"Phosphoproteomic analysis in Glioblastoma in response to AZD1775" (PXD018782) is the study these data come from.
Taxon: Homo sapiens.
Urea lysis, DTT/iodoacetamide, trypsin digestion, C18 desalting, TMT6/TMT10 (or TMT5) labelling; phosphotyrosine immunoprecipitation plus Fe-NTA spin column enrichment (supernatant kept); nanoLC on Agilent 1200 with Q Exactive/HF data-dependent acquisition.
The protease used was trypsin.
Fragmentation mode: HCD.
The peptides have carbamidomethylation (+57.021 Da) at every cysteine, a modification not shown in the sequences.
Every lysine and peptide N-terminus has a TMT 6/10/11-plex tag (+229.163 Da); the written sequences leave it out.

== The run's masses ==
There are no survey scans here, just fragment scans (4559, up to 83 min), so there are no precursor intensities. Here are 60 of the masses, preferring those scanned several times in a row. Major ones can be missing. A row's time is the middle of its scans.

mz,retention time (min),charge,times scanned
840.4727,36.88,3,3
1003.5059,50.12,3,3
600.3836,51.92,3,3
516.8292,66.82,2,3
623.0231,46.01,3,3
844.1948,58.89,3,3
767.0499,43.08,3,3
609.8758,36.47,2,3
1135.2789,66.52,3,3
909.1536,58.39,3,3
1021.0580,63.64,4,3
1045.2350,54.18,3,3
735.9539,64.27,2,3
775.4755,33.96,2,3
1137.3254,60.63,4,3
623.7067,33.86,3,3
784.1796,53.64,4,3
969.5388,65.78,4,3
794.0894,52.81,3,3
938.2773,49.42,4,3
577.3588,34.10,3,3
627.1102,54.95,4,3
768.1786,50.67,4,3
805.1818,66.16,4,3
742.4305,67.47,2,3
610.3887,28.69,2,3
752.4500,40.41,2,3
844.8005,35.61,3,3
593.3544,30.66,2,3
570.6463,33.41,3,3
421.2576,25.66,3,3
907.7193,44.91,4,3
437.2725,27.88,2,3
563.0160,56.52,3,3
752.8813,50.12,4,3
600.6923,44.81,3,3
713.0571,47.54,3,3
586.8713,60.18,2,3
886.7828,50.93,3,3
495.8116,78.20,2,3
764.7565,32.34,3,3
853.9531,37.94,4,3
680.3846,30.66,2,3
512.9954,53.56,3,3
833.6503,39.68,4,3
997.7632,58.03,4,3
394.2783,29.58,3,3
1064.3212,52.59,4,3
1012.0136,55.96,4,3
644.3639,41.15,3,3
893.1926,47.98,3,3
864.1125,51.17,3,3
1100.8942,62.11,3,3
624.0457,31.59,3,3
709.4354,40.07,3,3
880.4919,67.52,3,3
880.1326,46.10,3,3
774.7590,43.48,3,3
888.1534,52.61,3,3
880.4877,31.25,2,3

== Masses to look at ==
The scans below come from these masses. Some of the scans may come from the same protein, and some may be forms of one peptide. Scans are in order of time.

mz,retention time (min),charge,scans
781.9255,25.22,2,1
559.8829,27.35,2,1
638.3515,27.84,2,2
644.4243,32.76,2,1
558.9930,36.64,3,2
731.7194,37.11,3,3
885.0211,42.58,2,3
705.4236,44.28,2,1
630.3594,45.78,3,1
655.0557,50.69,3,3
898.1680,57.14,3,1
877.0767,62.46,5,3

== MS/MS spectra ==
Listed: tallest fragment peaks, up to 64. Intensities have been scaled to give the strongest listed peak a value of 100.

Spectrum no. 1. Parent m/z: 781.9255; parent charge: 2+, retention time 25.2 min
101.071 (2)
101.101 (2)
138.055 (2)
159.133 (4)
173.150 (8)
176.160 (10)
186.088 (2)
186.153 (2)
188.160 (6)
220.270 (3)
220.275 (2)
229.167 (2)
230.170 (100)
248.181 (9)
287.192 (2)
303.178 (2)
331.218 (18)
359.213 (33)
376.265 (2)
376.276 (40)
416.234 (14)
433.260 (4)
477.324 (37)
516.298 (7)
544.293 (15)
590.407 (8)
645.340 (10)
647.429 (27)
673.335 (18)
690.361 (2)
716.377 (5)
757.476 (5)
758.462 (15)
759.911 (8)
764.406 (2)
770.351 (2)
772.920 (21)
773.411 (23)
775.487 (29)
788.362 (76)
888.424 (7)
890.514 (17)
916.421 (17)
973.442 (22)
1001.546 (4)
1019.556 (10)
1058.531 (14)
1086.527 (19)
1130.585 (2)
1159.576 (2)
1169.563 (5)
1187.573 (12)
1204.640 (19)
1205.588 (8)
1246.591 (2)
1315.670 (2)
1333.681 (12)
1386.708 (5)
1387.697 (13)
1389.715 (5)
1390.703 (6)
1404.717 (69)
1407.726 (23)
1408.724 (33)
Best candidate: EGQEDQGLTK
Certainty: 99%
Fragment assignments:
101.071 (2) Q immonium
101.101 (2) unassigned
138.055 (2) unassigned
159.133 (4) unassigned
173.150 (8) unassigned
176.160 (10) unassigned
186.088 (2) int GQ
186.153 (2) unassigned
188.160 (6) unassigned
220.270 (3) unassigned
220.275 (2) unassigned
229.167 (2) unassigned
230.170 (100) cleaved tag
248.181 (9) unassigned
287.192 (2) unassigned
303.178 (2) unassigned
331.218 (18) a(1)+
359.213 (33) b(1)+
376.265 (2) unassigned
376.276 (40) y(1)+
416.234 (14) b(2)+
433.260 (4) unassigned
477.324 (37) y(2)+
516.298 (7) a(3)+
544.293 (15) b(3)+
590.407 (8) y(3)+
645.340 (10) a(4)+
647.429 (27) y(4)+
673.335 (18) b(4)+
690.361 (2) unassigned
716.377 (5) unassigned
757.476 (5) y(5)-H2O+
758.462 (15) y(5)-NH3+
759.911 (8) unassigned
764.406 (2) unassigned
770.351 (2) b(5)-H2O+
772.920 (21) precursor-H2O++
773.411 (23) precursor-NH3++
775.487 (29) y(5)+
788.362 (76) b(5)+
888.424 (7) a(6)+
890.514 (17) y(6)+
916.421 (17) b(6)+
973.442 (22) b(7)+
1001.546 (4) y(7)-H2O+
1019.556 (10) y(7)+
1058.531 (14) a(8)+
1086.527 (19) b(8)+
1130.585 (2) y(8)-NH3+
1159.576 (2) a(9)+
1169.563 (5) b(9)-H2O+
1187.573 (12) b(9)+
1204.640 (19) y(9)+
1205.588 (8) unassigned
1246.591 (2) unassigned
1315.670 (2) unassigned
1333.681 (12) unassigned
1386.708 (5) unassigned
1387.697 (13) unassigned
1389.715 (5) unassigned
1390.703 (6) unassigned
1404.717 (69) unassigned
1407.726 (23) unassigned
1408.724 (33) unassigned

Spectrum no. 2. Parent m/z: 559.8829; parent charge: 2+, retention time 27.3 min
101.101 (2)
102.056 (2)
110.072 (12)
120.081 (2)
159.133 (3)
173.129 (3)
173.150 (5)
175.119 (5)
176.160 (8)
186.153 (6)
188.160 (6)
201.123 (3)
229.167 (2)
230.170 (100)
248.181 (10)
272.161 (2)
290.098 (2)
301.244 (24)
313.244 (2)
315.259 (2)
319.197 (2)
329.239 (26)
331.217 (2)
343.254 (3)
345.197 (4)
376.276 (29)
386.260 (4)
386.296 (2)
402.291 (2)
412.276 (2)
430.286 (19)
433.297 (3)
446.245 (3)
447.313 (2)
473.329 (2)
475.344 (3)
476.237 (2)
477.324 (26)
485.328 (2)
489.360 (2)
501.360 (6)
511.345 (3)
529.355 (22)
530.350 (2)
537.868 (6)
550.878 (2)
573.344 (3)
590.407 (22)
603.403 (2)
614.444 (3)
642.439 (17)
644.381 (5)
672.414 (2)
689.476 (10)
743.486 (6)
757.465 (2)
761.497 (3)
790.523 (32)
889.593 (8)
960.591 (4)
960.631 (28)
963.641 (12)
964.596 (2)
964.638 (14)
Best candidate: unknown

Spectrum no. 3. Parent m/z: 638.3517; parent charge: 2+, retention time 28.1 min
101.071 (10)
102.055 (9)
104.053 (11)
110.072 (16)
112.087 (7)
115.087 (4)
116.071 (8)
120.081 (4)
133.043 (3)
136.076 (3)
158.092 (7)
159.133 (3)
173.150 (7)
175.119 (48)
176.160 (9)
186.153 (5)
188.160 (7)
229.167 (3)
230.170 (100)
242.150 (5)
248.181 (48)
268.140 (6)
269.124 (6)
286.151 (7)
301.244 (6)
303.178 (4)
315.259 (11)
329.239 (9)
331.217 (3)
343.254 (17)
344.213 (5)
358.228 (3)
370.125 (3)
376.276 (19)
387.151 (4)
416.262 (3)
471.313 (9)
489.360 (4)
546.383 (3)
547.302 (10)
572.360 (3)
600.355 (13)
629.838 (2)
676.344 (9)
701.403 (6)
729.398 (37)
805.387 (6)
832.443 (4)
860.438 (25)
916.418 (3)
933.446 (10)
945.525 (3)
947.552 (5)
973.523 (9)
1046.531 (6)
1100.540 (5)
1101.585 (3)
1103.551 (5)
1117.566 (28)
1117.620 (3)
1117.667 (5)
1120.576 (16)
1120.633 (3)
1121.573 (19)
Best candidate: LQEEMLQR
Certainty: 99%
Fragment assignments:
101.071 (10) Q immonium
102.055 (9) E immonium
104.053 (11) M immonium
110.072 (16) unassigned
112.087 (7) R-NH3 immonium
115.087 (4) unassigned
116.071 (8) unassigned
120.081 (4) unassigned
133.043 (3) unassigned
136.076 (3) unassigned
158.092 (7) y(1)-NH3+
159.133 (3) unassigned
173.150 (7) unassigned
175.119 (48) y(1)+
176.160 (9) unassigned
186.153 (5) unassigned
188.160 (7) unassigned
229.167 (3) unassigned
230.170 (100) cleaved tag
242.150 (5) unassigned
248.181 (48) unassigned
268.140 (6) unassigned
269.124 (6) unassigned
286.151 (7) y(2)-NH3+
301.244 (6) unassigned
303.178 (4) y(2)+
315.259 (11) a(1)+
329.239 (9) unassigned
331.217 (3) unassigned
343.254 (17) b(1)+
344.213 (5) unassigned
358.228 (3) unassigned
370.125 (3) unassigned
376.276 (19) unassigned
387.151 (4) int QEE
416.262 (3) y(3)+
471.313 (9) b(2)+
489.360 (4) unassigned
546.383 (3) unassigned
547.302 (10) y(4)+
572.360 (3) a(3)+
600.355 (13) b(3)+
629.838 (2) precursor-NH3++
676.344 (9) y(5)+
701.403 (6) a(4)+
729.398 (37) b(4)+
805.387 (6) y(6)+
832.443 (4) a(5)+
860.438 (25) b(5)+
916.418 (3) y(7)-NH3+
933.446 (10) y(7)+
945.525 (3) a(6)+
947.552 (5) unassigned
973.523 (9) b(6)+
1046.531 (6) unassigned
1100.540 (5) unassigned
1101.585 (3) b(7)+
1103.551 (5) unassigned
1117.566 (28) unassigned
1117.620 (3) unassigned
1117.667 (5) unassigned
1120.576 (16) unassigned
1120.633 (3) unassigned
1121.573 (19) unassigned

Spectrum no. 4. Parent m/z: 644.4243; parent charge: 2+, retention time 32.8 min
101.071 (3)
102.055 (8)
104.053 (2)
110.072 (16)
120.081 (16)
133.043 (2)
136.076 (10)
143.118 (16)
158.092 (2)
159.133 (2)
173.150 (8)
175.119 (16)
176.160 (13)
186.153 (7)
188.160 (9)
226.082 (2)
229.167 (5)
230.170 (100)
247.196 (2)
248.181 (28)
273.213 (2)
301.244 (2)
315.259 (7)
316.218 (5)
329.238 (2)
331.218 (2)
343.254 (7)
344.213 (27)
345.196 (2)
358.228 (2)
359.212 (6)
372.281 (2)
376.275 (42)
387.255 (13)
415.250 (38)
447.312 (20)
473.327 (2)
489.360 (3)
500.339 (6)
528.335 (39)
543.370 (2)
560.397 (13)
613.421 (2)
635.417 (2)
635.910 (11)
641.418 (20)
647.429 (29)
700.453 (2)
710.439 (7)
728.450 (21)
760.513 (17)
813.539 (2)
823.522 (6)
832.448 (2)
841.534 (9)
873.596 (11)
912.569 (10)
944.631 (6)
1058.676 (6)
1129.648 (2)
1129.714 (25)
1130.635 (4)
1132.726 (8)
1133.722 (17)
Best candidate: NALLSLAK
Certainty: 99%
Fragment assignments:
101.071 (3) unassigned
102.055 (8) unassigned
104.053 (2) unassigned
110.072 (16) unassigned
120.081 (16) unassigned
133.043 (2) unassigned
136.076 (10) unassigned
143.118 (16) unassigned
158.092 (2) unassigned
159.133 (2) unassigned
173.150 (8) unassigned
175.119 (16) unassigned
176.160 (13) unassigned
186.153 (7) unassigned
188.160 (9) unassigned
226.082 (2) unassigned
229.167 (5) unassigned
230.170 (100) cleaved tag
247.196 (2) unassigned
248.181 (28) unassigned
273.213 (2) unassigned
301.244 (2) unassigned
315.259 (7) unassigned
316.218 (5) a(1)+
329.238 (2) unassigned
331.218 (2) unassigned
343.254 (7) unassigned
344.213 (27) b(1)+
345.196 (2) unassigned
358.228 (2) unassigned
359.212 (6) unassigned
372.281 (2) unassigned
376.275 (42) y(1)+
387.255 (13) a(2)+
415.250 (38) b(2)+
447.312 (20) y(2)+
473.327 (2) unassigned
489.360 (3) unassigned
500.339 (6) a(3)+
528.335 (39) b(3)+
543.370 (2) y(3)-NH3+
560.397 (13) y(3)+
613.421 (2) a(4)+
635.417 (2) precursor-H2O++
635.910 (11) precursor-NH3++
641.418 (20) b(4)+
647.429 (29) y(4)+
700.453 (2) a(5)+
710.439 (7) b(5)-H2O+
728.450 (21) b(5)+
760.513 (17) y(5)+
813.539 (2) a(6)+
823.522 (6) b(6)-H2O+
832.448 (2) unassigned
841.534 (9) b(6)+
873.596 (11) y(6)+
912.569 (10) b(7)+
944.631 (6) y(7)+
1058.676 (6) unassigned
1129.648 (2) unassigned
1129.714 (25) unassigned
1130.635 (4) unassigned
1132.726 (8) unassigned
1133.722 (17) unassigned

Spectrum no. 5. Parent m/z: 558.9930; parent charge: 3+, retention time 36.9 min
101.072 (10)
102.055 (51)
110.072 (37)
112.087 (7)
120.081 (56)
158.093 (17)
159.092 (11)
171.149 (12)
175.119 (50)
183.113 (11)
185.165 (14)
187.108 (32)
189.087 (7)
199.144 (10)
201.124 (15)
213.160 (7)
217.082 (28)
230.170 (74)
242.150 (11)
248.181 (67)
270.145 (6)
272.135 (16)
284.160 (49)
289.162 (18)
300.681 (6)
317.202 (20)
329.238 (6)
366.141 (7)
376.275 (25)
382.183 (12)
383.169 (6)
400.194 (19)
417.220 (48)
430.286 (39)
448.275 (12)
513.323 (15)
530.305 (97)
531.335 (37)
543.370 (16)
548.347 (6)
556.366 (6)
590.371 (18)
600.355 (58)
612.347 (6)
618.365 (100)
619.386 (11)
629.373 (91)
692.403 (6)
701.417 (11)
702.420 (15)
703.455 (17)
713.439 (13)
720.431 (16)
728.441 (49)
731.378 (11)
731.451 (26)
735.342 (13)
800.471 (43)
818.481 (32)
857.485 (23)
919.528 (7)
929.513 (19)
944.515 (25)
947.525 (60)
Best candidate: ELQLSVLSAESLR with an M+1 precursor
Certainty: 50%
Fragment assignments:
101.072 (10) Q immonium
102.055 (51) E immonium
110.072 (37) unassigned
112.087 (7) R-NH3 immonium
120.081 (56) unassigned
158.093 (17) y(1)-NH3+
159.092 (11) unassigned
171.149 (12) unassigned
175.119 (50) y(1)+
183.113 (11) unassigned
185.165 (14) unassigned
187.108 (32) unassigned
189.087 (7) unassigned
199.144 (10) unassigned
201.124 (15) unassigned
213.160 (7) unassigned
217.082 (28) unassigned
230.170 (74) cleaved tag
242.150 (11) unassigned
248.181 (67) unassigned
270.145 (6) unassigned
272.135 (16) unassigned
284.160 (49) unassigned
289.162 (18) unassigned
300.681 (6) unassigned
317.202 (20) unassigned
329.238 (6) unassigned
366.141 (7) unassigned
376.275 (25) unassigned
382.183 (12) unassigned
383.169 (6) unassigned
400.194 (19) unassigned
417.220 (48) unassigned
430.286 (39) unassigned
448.275 (12) unassigned
513.323 (15) unassigned
530.305 (97) unassigned
531.335 (37) unassigned
543.370 (16) unassigned
548.347 (6) unassigned
556.366 (6) unassigned
590.371 (18) unassigned
600.355 (58) b(3)+
612.347 (6) unassigned
618.365 (100) unassigned
619.386 (11) unassigned
629.373 (91) unassigned
692.403 (6) unassigned
701.417 (11) unassigned
702.420 (15) unassigned
703.455 (17) unassigned
713.439 (13) b(4)+
720.431 (16) unassigned
728.441 (49) unassigned
731.378 (11) unassigned
731.451 (26) unassigned
735.342 (13) unassigned
800.471 (43) b(5)+
818.481 (32) unassigned
857.485 (23) y(8)-NH3+
919.528 (7) unassigned
929.513 (19) unassigned
944.515 (25) y(9)-NH3+
947.525 (60) unassigned

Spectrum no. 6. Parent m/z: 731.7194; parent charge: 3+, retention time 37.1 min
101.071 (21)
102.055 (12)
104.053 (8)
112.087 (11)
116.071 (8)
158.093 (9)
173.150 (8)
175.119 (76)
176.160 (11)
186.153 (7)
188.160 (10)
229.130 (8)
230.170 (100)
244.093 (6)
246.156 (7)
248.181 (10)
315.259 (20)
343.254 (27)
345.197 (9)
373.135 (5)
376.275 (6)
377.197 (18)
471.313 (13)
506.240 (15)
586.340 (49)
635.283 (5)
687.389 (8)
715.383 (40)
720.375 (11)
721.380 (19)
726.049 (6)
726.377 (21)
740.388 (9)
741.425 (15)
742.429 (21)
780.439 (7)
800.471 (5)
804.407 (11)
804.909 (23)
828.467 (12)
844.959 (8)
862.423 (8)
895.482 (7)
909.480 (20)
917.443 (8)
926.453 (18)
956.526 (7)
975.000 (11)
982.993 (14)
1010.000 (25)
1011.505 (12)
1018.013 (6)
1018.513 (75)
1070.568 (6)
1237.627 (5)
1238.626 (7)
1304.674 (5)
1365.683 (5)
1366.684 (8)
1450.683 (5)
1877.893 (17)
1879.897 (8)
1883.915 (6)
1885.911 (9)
Best candidate: LQDEIQNMKEEMAR
Certainty: 99%
Fragment assignments:
101.071 (21) Q immonium
102.055 (12) E immonium
104.053 (8) M immonium
112.087 (11) R-NH3 immonium
116.071 (8) unassigned
158.093 (9) y(1)-NH3+
173.150 (8) unassigned
175.119 (76) y(1)+
176.160 (11) unassigned
186.153 (7) unassigned
188.160 (10) unassigned
229.130 (8) y(2)-NH3+
230.170 (100) cleaved tag
244.093 (6) unassigned
246.156 (7) y(2)+
248.181 (10) unassigned
315.259 (20) a(1)+
343.254 (27) b(1)+
345.197 (9) unassigned
373.135 (5) int QDE
376.275 (6) unassigned
377.197 (18) y(3)+
471.313 (13) b(2)+
506.240 (15) y(4)+
586.340 (49) b(3)+
635.283 (5) y(5)+
687.389 (8) a(4)+
715.383 (40) b(4)+
720.375 (11) unassigned
721.380 (19) unassigned
726.049 (6) precursor-NH3+++
726.377 (21) unassigned
740.388 (9) unassigned
741.425 (15) unassigned
742.429 (21) unassigned
780.439 (7) unassigned
800.471 (5) a(5)+
804.407 (11) y(11)++
804.909 (23) unassigned
828.467 (12) b(5)+
844.959 (8) unassigned
862.423 (8) unassigned
895.482 (7) unassigned
909.480 (20) unassigned
917.443 (8) y(13)-NH3++
926.453 (18) unassigned
956.526 (7) b(6)+
975.000 (11) unassigned
982.993 (14) unassigned
1010.000 (25) unassigned
1011.505 (12) unassigned
1018.013 (6) unassigned
1018.513 (75) unassigned
1070.568 (6) b(7)+
1237.627 (5) y(8)+
1238.626 (7) y(8)+ isotope
1304.674 (5) unassigned
1365.683 (5) y(9)+
1366.684 (8) y(9)+ isotope
1450.683 (5) unassigned
1877.893 (17) unassigned
1879.897 (8) unassigned
1883.915 (6) unassigned
1885.911 (9) unassigned

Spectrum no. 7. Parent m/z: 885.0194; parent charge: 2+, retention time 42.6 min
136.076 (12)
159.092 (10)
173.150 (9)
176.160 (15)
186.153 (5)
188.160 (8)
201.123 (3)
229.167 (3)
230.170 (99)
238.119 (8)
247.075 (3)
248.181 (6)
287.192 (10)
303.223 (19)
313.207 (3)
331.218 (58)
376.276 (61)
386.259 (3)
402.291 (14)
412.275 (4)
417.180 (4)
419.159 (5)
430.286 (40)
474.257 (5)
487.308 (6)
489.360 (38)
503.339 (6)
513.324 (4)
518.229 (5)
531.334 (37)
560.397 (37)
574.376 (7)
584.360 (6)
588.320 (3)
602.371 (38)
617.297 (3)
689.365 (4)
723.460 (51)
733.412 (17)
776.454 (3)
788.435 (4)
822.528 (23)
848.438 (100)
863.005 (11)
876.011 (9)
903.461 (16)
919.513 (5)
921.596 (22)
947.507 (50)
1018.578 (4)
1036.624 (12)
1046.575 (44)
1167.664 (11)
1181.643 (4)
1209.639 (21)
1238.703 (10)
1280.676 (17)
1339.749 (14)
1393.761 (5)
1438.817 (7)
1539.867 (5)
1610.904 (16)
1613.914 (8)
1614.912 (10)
Best candidate: TVTAMDVVYALK
Certainty: 99%
Fragment assignments:
136.076 (12) Y immonium
159.092 (10) unassigned
173.150 (9) unassigned
176.160 (15) unassigned
186.153 (5) unassigned
188.160 (8) unassigned
201.123 (3) int VT
229.167 (3) unassigned
230.170 (99) cleaved tag
238.119 (8) unassigned
247.075 (3) int MD
248.181 (6) unassigned
287.192 (10) unassigned
303.223 (19) a(1)+
313.207 (3) unassigned
331.218 (58) b(1)+
376.276 (61) y(1)+
386.259 (3) unassigned
402.291 (14) a(2)+
412.275 (4) b(2)-H2O+
417.180 (4) int AMDV
419.159 (5) int TAMD
430.286 (40) b(2)+
474.257 (5) unassigned
487.308 (6) unassigned
489.360 (38) y(2)+
503.339 (6) a(3)+
513.324 (4) b(3)-H2O+
518.229 (5) unassigned
531.334 (37) b(3)+
560.397 (37) y(3)+
574.376 (7) a(4)+
584.360 (6) b(4)-H2O+
588.320 (3) unassigned
602.371 (38) b(4)+
617.297 (3) unassigned
689.365 (4) unassigned
723.460 (51) y(4)+
733.412 (17) b(5)+
776.454 (3) unassigned
788.435 (4) unassigned
822.528 (23) y(5)+
848.438 (100) b(6)+
863.005 (11) unassigned
876.011 (9) precursor-H2O++
903.461 (16) unassigned
919.513 (5) a(7)+
921.596 (22) y(6)+
947.507 (50) b(7)+
1018.578 (4) a(8)+
1036.624 (12) y(7)+
1046.575 (44) b(8)+
1167.664 (11) y(8)+
1181.643 (4) a(9)+
1209.639 (21) b(9)+
1238.703 (10) y(9)+
1280.676 (17) b(10)+
1339.749 (14) y(10)+
1393.761 (5) b(11)+
1438.817 (7) y(11)+
1539.867 (5) unassigned
1610.904 (16) unassigned
1613.914 (8) unassigned
1614.912 (10) unassigned

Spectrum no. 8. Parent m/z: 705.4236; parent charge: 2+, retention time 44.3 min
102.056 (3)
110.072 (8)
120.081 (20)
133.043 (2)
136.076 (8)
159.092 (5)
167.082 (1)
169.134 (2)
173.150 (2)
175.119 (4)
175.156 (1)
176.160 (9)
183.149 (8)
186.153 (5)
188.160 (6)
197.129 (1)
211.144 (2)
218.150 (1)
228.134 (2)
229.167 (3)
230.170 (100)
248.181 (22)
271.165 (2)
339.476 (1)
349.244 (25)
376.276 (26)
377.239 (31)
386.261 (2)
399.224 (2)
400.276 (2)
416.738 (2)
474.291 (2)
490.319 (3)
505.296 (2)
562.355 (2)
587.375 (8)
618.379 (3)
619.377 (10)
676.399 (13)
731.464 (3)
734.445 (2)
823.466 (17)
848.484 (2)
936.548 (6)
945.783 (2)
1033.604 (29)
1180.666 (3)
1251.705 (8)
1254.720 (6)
Best candidate: FPLFGGWK
Certainty: 99%
Fragment assignments:
102.056 (3) unassigned
110.072 (8) unassigned
120.081 (20) F immonium
133.043 (2) unassigned
136.076 (8) unassigned
159.092 (5) W immonium
167.082 (1) unassigned
169.134 (2) unassigned
173.150 (2) unassigned
175.119 (4) unassigned
175.156 (1) unassigned
176.160 (9) unassigned
183.149 (8) int PL-CO
186.153 (5) unassigned
188.160 (6) unassigned
197.129 (1) unassigned
211.144 (2) int PL
218.150 (1) unassigned
228.134 (2) unassigned
229.167 (3) unassigned
230.170 (100) cleaved tag
248.181 (22) unassigned
271.165 (2) unassigned
339.476 (1) unassigned
349.244 (25) a(1)+
376.276 (26) y(1)+
377.239 (31) b(1)+
386.261 (2) unassigned
399.224 (2) unassigned
400.276 (2) unassigned
416.738 (2) unassigned
474.291 (2) b(2)+
490.319 (3) unassigned
505.296 (2) unassigned
562.355 (2) y(2)+
587.375 (8) b(3)+
618.379 (3) unassigned
619.377 (10) y(3)+
676.399 (13) y(4)+
731.464 (3) unassigned
734.445 (2) b(4)+
823.466 (17) y(5)+
848.484 (2) b(6)+
936.548 (6) y(6)+
945.783 (2) unassigned
1033.604 (29) y(7)+
1180.666 (3) unassigned
1251.705 (8) unassigned
1254.720 (6) unassigned

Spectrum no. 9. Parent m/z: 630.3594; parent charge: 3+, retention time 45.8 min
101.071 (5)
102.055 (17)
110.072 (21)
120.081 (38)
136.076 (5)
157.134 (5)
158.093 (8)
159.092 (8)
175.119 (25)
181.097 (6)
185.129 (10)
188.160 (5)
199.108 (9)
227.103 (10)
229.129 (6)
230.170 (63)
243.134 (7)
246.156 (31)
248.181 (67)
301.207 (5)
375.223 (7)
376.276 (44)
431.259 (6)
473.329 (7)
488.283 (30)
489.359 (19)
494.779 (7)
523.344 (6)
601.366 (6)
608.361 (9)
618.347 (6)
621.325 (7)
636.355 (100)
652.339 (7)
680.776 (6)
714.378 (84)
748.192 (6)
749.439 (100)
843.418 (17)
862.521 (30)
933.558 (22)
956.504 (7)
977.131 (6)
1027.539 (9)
Best candidate: ATSFLLALEPELEAR
Certainty: 99%
Fragment assignments:
101.071 (5) unassigned
102.055 (17) E immonium
110.072 (21) unassigned
120.081 (38) F immonium
136.076 (5) unassigned
157.134 (5) int LA-CO
158.093 (8) y(1)-NH3+
159.092 (8) unassigned
175.119 (25) y(1)+
181.097 (6) unassigned
185.129 (10) int LA
188.160 (5) unassigned
199.108 (9) int EP-CO
227.103 (10) int EP
229.129 (6) y(2)-NH3+
230.170 (63) cleaved tag
243.134 (7) int LE
246.156 (31) y(2)+
248.181 (67) unassigned
301.207 (5) b(1)+
375.223 (7) unassigned
376.276 (44) unassigned
431.259 (6) unassigned
473.329 (7) unassigned
488.283 (30) y(4)+
489.359 (19) unassigned
494.779 (7) unassigned
523.344 (6) unassigned
601.366 (6) unassigned
608.361 (9) a(4)+
618.347 (6) b(4)-H2O+
621.325 (7) unassigned
636.355 (100) b(4)+
652.339 (7) unassigned
680.776 (6) unassigned
714.378 (84) y(6)+
748.192 (6) unassigned
749.439 (100) b(5)+
843.418 (17) y(7)+
862.521 (30) b(6)+
933.558 (22) b(7)+
956.504 (7) y(8)+
977.131 (6) unassigned
1027.539 (9) y(9)+

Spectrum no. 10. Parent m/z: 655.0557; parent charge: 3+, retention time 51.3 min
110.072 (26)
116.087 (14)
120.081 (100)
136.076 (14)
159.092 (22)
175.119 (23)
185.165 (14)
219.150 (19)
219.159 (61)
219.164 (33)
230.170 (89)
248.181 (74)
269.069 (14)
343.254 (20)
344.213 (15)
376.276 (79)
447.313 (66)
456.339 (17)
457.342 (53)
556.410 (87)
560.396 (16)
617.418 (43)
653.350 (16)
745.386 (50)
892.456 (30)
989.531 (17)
Best candidate: NICQFLVEIGLAK
Certainty: 99%
Fragment assignments:
110.072 (26) unassigned
116.087 (14) unassigned
120.081 (100) F immonium
136.076 (14) unassigned
159.092 (22) unassigned
175.119 (23) unassigned
185.165 (14) unassigned
219.150 (19) unassigned
219.159 (61) unassigned
219.164 (33) unassigned
230.170 (89) cleaved tag
248.181 (74) unassigned
269.069 (14) unassigned
343.254 (20) unassigned
344.213 (15) b(1)+
376.276 (79) y(1)+
447.313 (66) y(2)+
456.339 (17) unassigned
457.342 (53) unassigned
556.410 (87) unassigned
560.396 (16) y(3)+
617.418 (43) y(4)+
653.350 (16) unassigned
745.386 (50) b(4)+
892.456 (30) b(5)+
989.531 (17) unassigned

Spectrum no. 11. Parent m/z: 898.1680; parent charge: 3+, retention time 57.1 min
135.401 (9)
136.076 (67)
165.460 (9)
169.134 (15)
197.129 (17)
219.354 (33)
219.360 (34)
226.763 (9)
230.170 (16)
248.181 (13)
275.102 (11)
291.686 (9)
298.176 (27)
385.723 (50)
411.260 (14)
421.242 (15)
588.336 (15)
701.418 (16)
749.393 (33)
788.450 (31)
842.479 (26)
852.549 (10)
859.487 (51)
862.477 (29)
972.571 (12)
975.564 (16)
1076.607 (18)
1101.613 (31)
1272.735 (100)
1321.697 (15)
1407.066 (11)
Best candidate: WTAISALEYGVPVTLIGEAVFAR
Certainty: 99%
Fragment assignments:
135.401 (9) unassigned
136.076 (67) Y immonium
165.460 (9) unassigned
169.134 (15) int VP-CO
197.129 (17) int VP
219.354 (33) unassigned
219.360 (34) unassigned
226.763 (9) unassigned
230.170 (16) cleaved tag
248.181 (13) unassigned
275.102 (11) unassigned
291.686 (9) unassigned
298.176 (27) int PVT
385.723 (50) unassigned
411.260 (14) int PVTL
421.242 (15) unassigned
588.336 (15) b(3)+
701.418 (16) b(4)+
749.393 (33) y(7)+
788.450 (31) b(5)+
842.479 (26) unassigned
852.549 (10) unassigned
859.487 (51) b(6)+
862.477 (29) y(8)+
972.571 (12) b(7)+
975.564 (16) y(9)+
1076.607 (18) y(10)+
1101.613 (31) b(8)+
1272.735 (100) y(12)+
1321.697 (15) b(10)+
1407.066 (11) unassigned

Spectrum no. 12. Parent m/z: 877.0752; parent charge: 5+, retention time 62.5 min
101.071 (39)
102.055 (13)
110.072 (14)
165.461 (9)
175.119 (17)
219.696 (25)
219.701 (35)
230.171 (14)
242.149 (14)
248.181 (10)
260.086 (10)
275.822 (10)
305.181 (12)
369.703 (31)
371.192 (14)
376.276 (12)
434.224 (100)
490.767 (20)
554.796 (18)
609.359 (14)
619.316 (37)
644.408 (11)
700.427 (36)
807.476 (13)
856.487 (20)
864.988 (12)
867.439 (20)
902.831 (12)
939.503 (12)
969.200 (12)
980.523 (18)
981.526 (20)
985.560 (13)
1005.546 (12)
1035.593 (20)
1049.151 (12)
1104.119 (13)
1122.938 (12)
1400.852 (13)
Best candidate: LHEEEIQELQAQIQEQHVQIDVDVSKPDLTAALR
Certainty: 90%
Fragment assignments:
101.071 (39) Q immonium
102.055 (13) E immonium
110.072 (14) H immonium
165.461 (9) unassigned
175.119 (17) y(1)+
219.696 (25) unassigned
219.701 (35) unassigned
230.171 (14) cleaved tag
242.149 (14) int IQ
248.181 (10) unassigned
260.086 (10) unassigned
275.822 (10) unassigned
305.181 (12) b(3)++
369.703 (31) b(4)++
371.192 (14) int EIQ
376.276 (12) unassigned
434.224 (100) b(5)++
490.767 (20) b(6)++
554.796 (18) b(7)++
609.359 (14) b(3)+
619.316 (37) b(8)++
644.408 (11) y(6)+
700.427 (36) y(11)++
807.476 (13) y(13)++
856.487 (20) y(8)+
864.988 (12) y(14)++
867.439 (20) b(5)+
902.831 (12) unassigned
939.503 (12) unassigned
969.200 (12) unassigned
980.523 (18) b(6)+
981.526 (20) b(6)+ isotope
985.560 (13) y(16)++
1005.546 (12) unassigned
1035.593 (20) unassigned
1049.151 (12) unassigned
1104.119 (13) unassigned
1122.938 (12) unassigned
1400.852 (13) unassigned

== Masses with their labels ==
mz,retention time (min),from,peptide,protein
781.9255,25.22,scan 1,EGQEDQGLTK,PTBP1 (or a close relative)
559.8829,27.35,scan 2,not assigned,-
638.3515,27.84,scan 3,LQEEMLQR,VIM
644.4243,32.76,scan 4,NALLSLAK,ANXA1
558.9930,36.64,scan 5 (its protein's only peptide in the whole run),ELQLSVLSAESLR with an M+1 precursor (only a guess),"PIK3C2A, if the peptide is right (rests on one peptide)"
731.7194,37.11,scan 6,LQDEIQNMKEEMAR,VIM
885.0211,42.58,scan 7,TVTAMDVVYALK,H4C1
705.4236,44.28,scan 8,FPLFGGWK,RPN1
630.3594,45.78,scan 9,ATSFLLALEPELEAR,RPN1
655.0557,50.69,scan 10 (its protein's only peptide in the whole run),NICQFLVEIGLAK,EIF1 (rests on one peptide)
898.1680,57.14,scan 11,WTAISALEYGVPVTLIGEAVFAR,PGD
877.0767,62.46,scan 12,LHEEEIQELQAQIQEQHVQIDVDVSKPDLTAALR,VIM

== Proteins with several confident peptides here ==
- Scans 3, 6 and 12: 3 peptides of Vimentin (VIM, P08670). These scans cover residues 189-196, 237-270 and 365-378 of its 466 residues.
- Scans 8 and 9: 2 peptides of Dolichyl-diphosphooligosaccharide--protein glycosyltransferase subunit 1 (RPN1, P04843). These scans cover residues 66-80 and 320-327 of its 607 residues.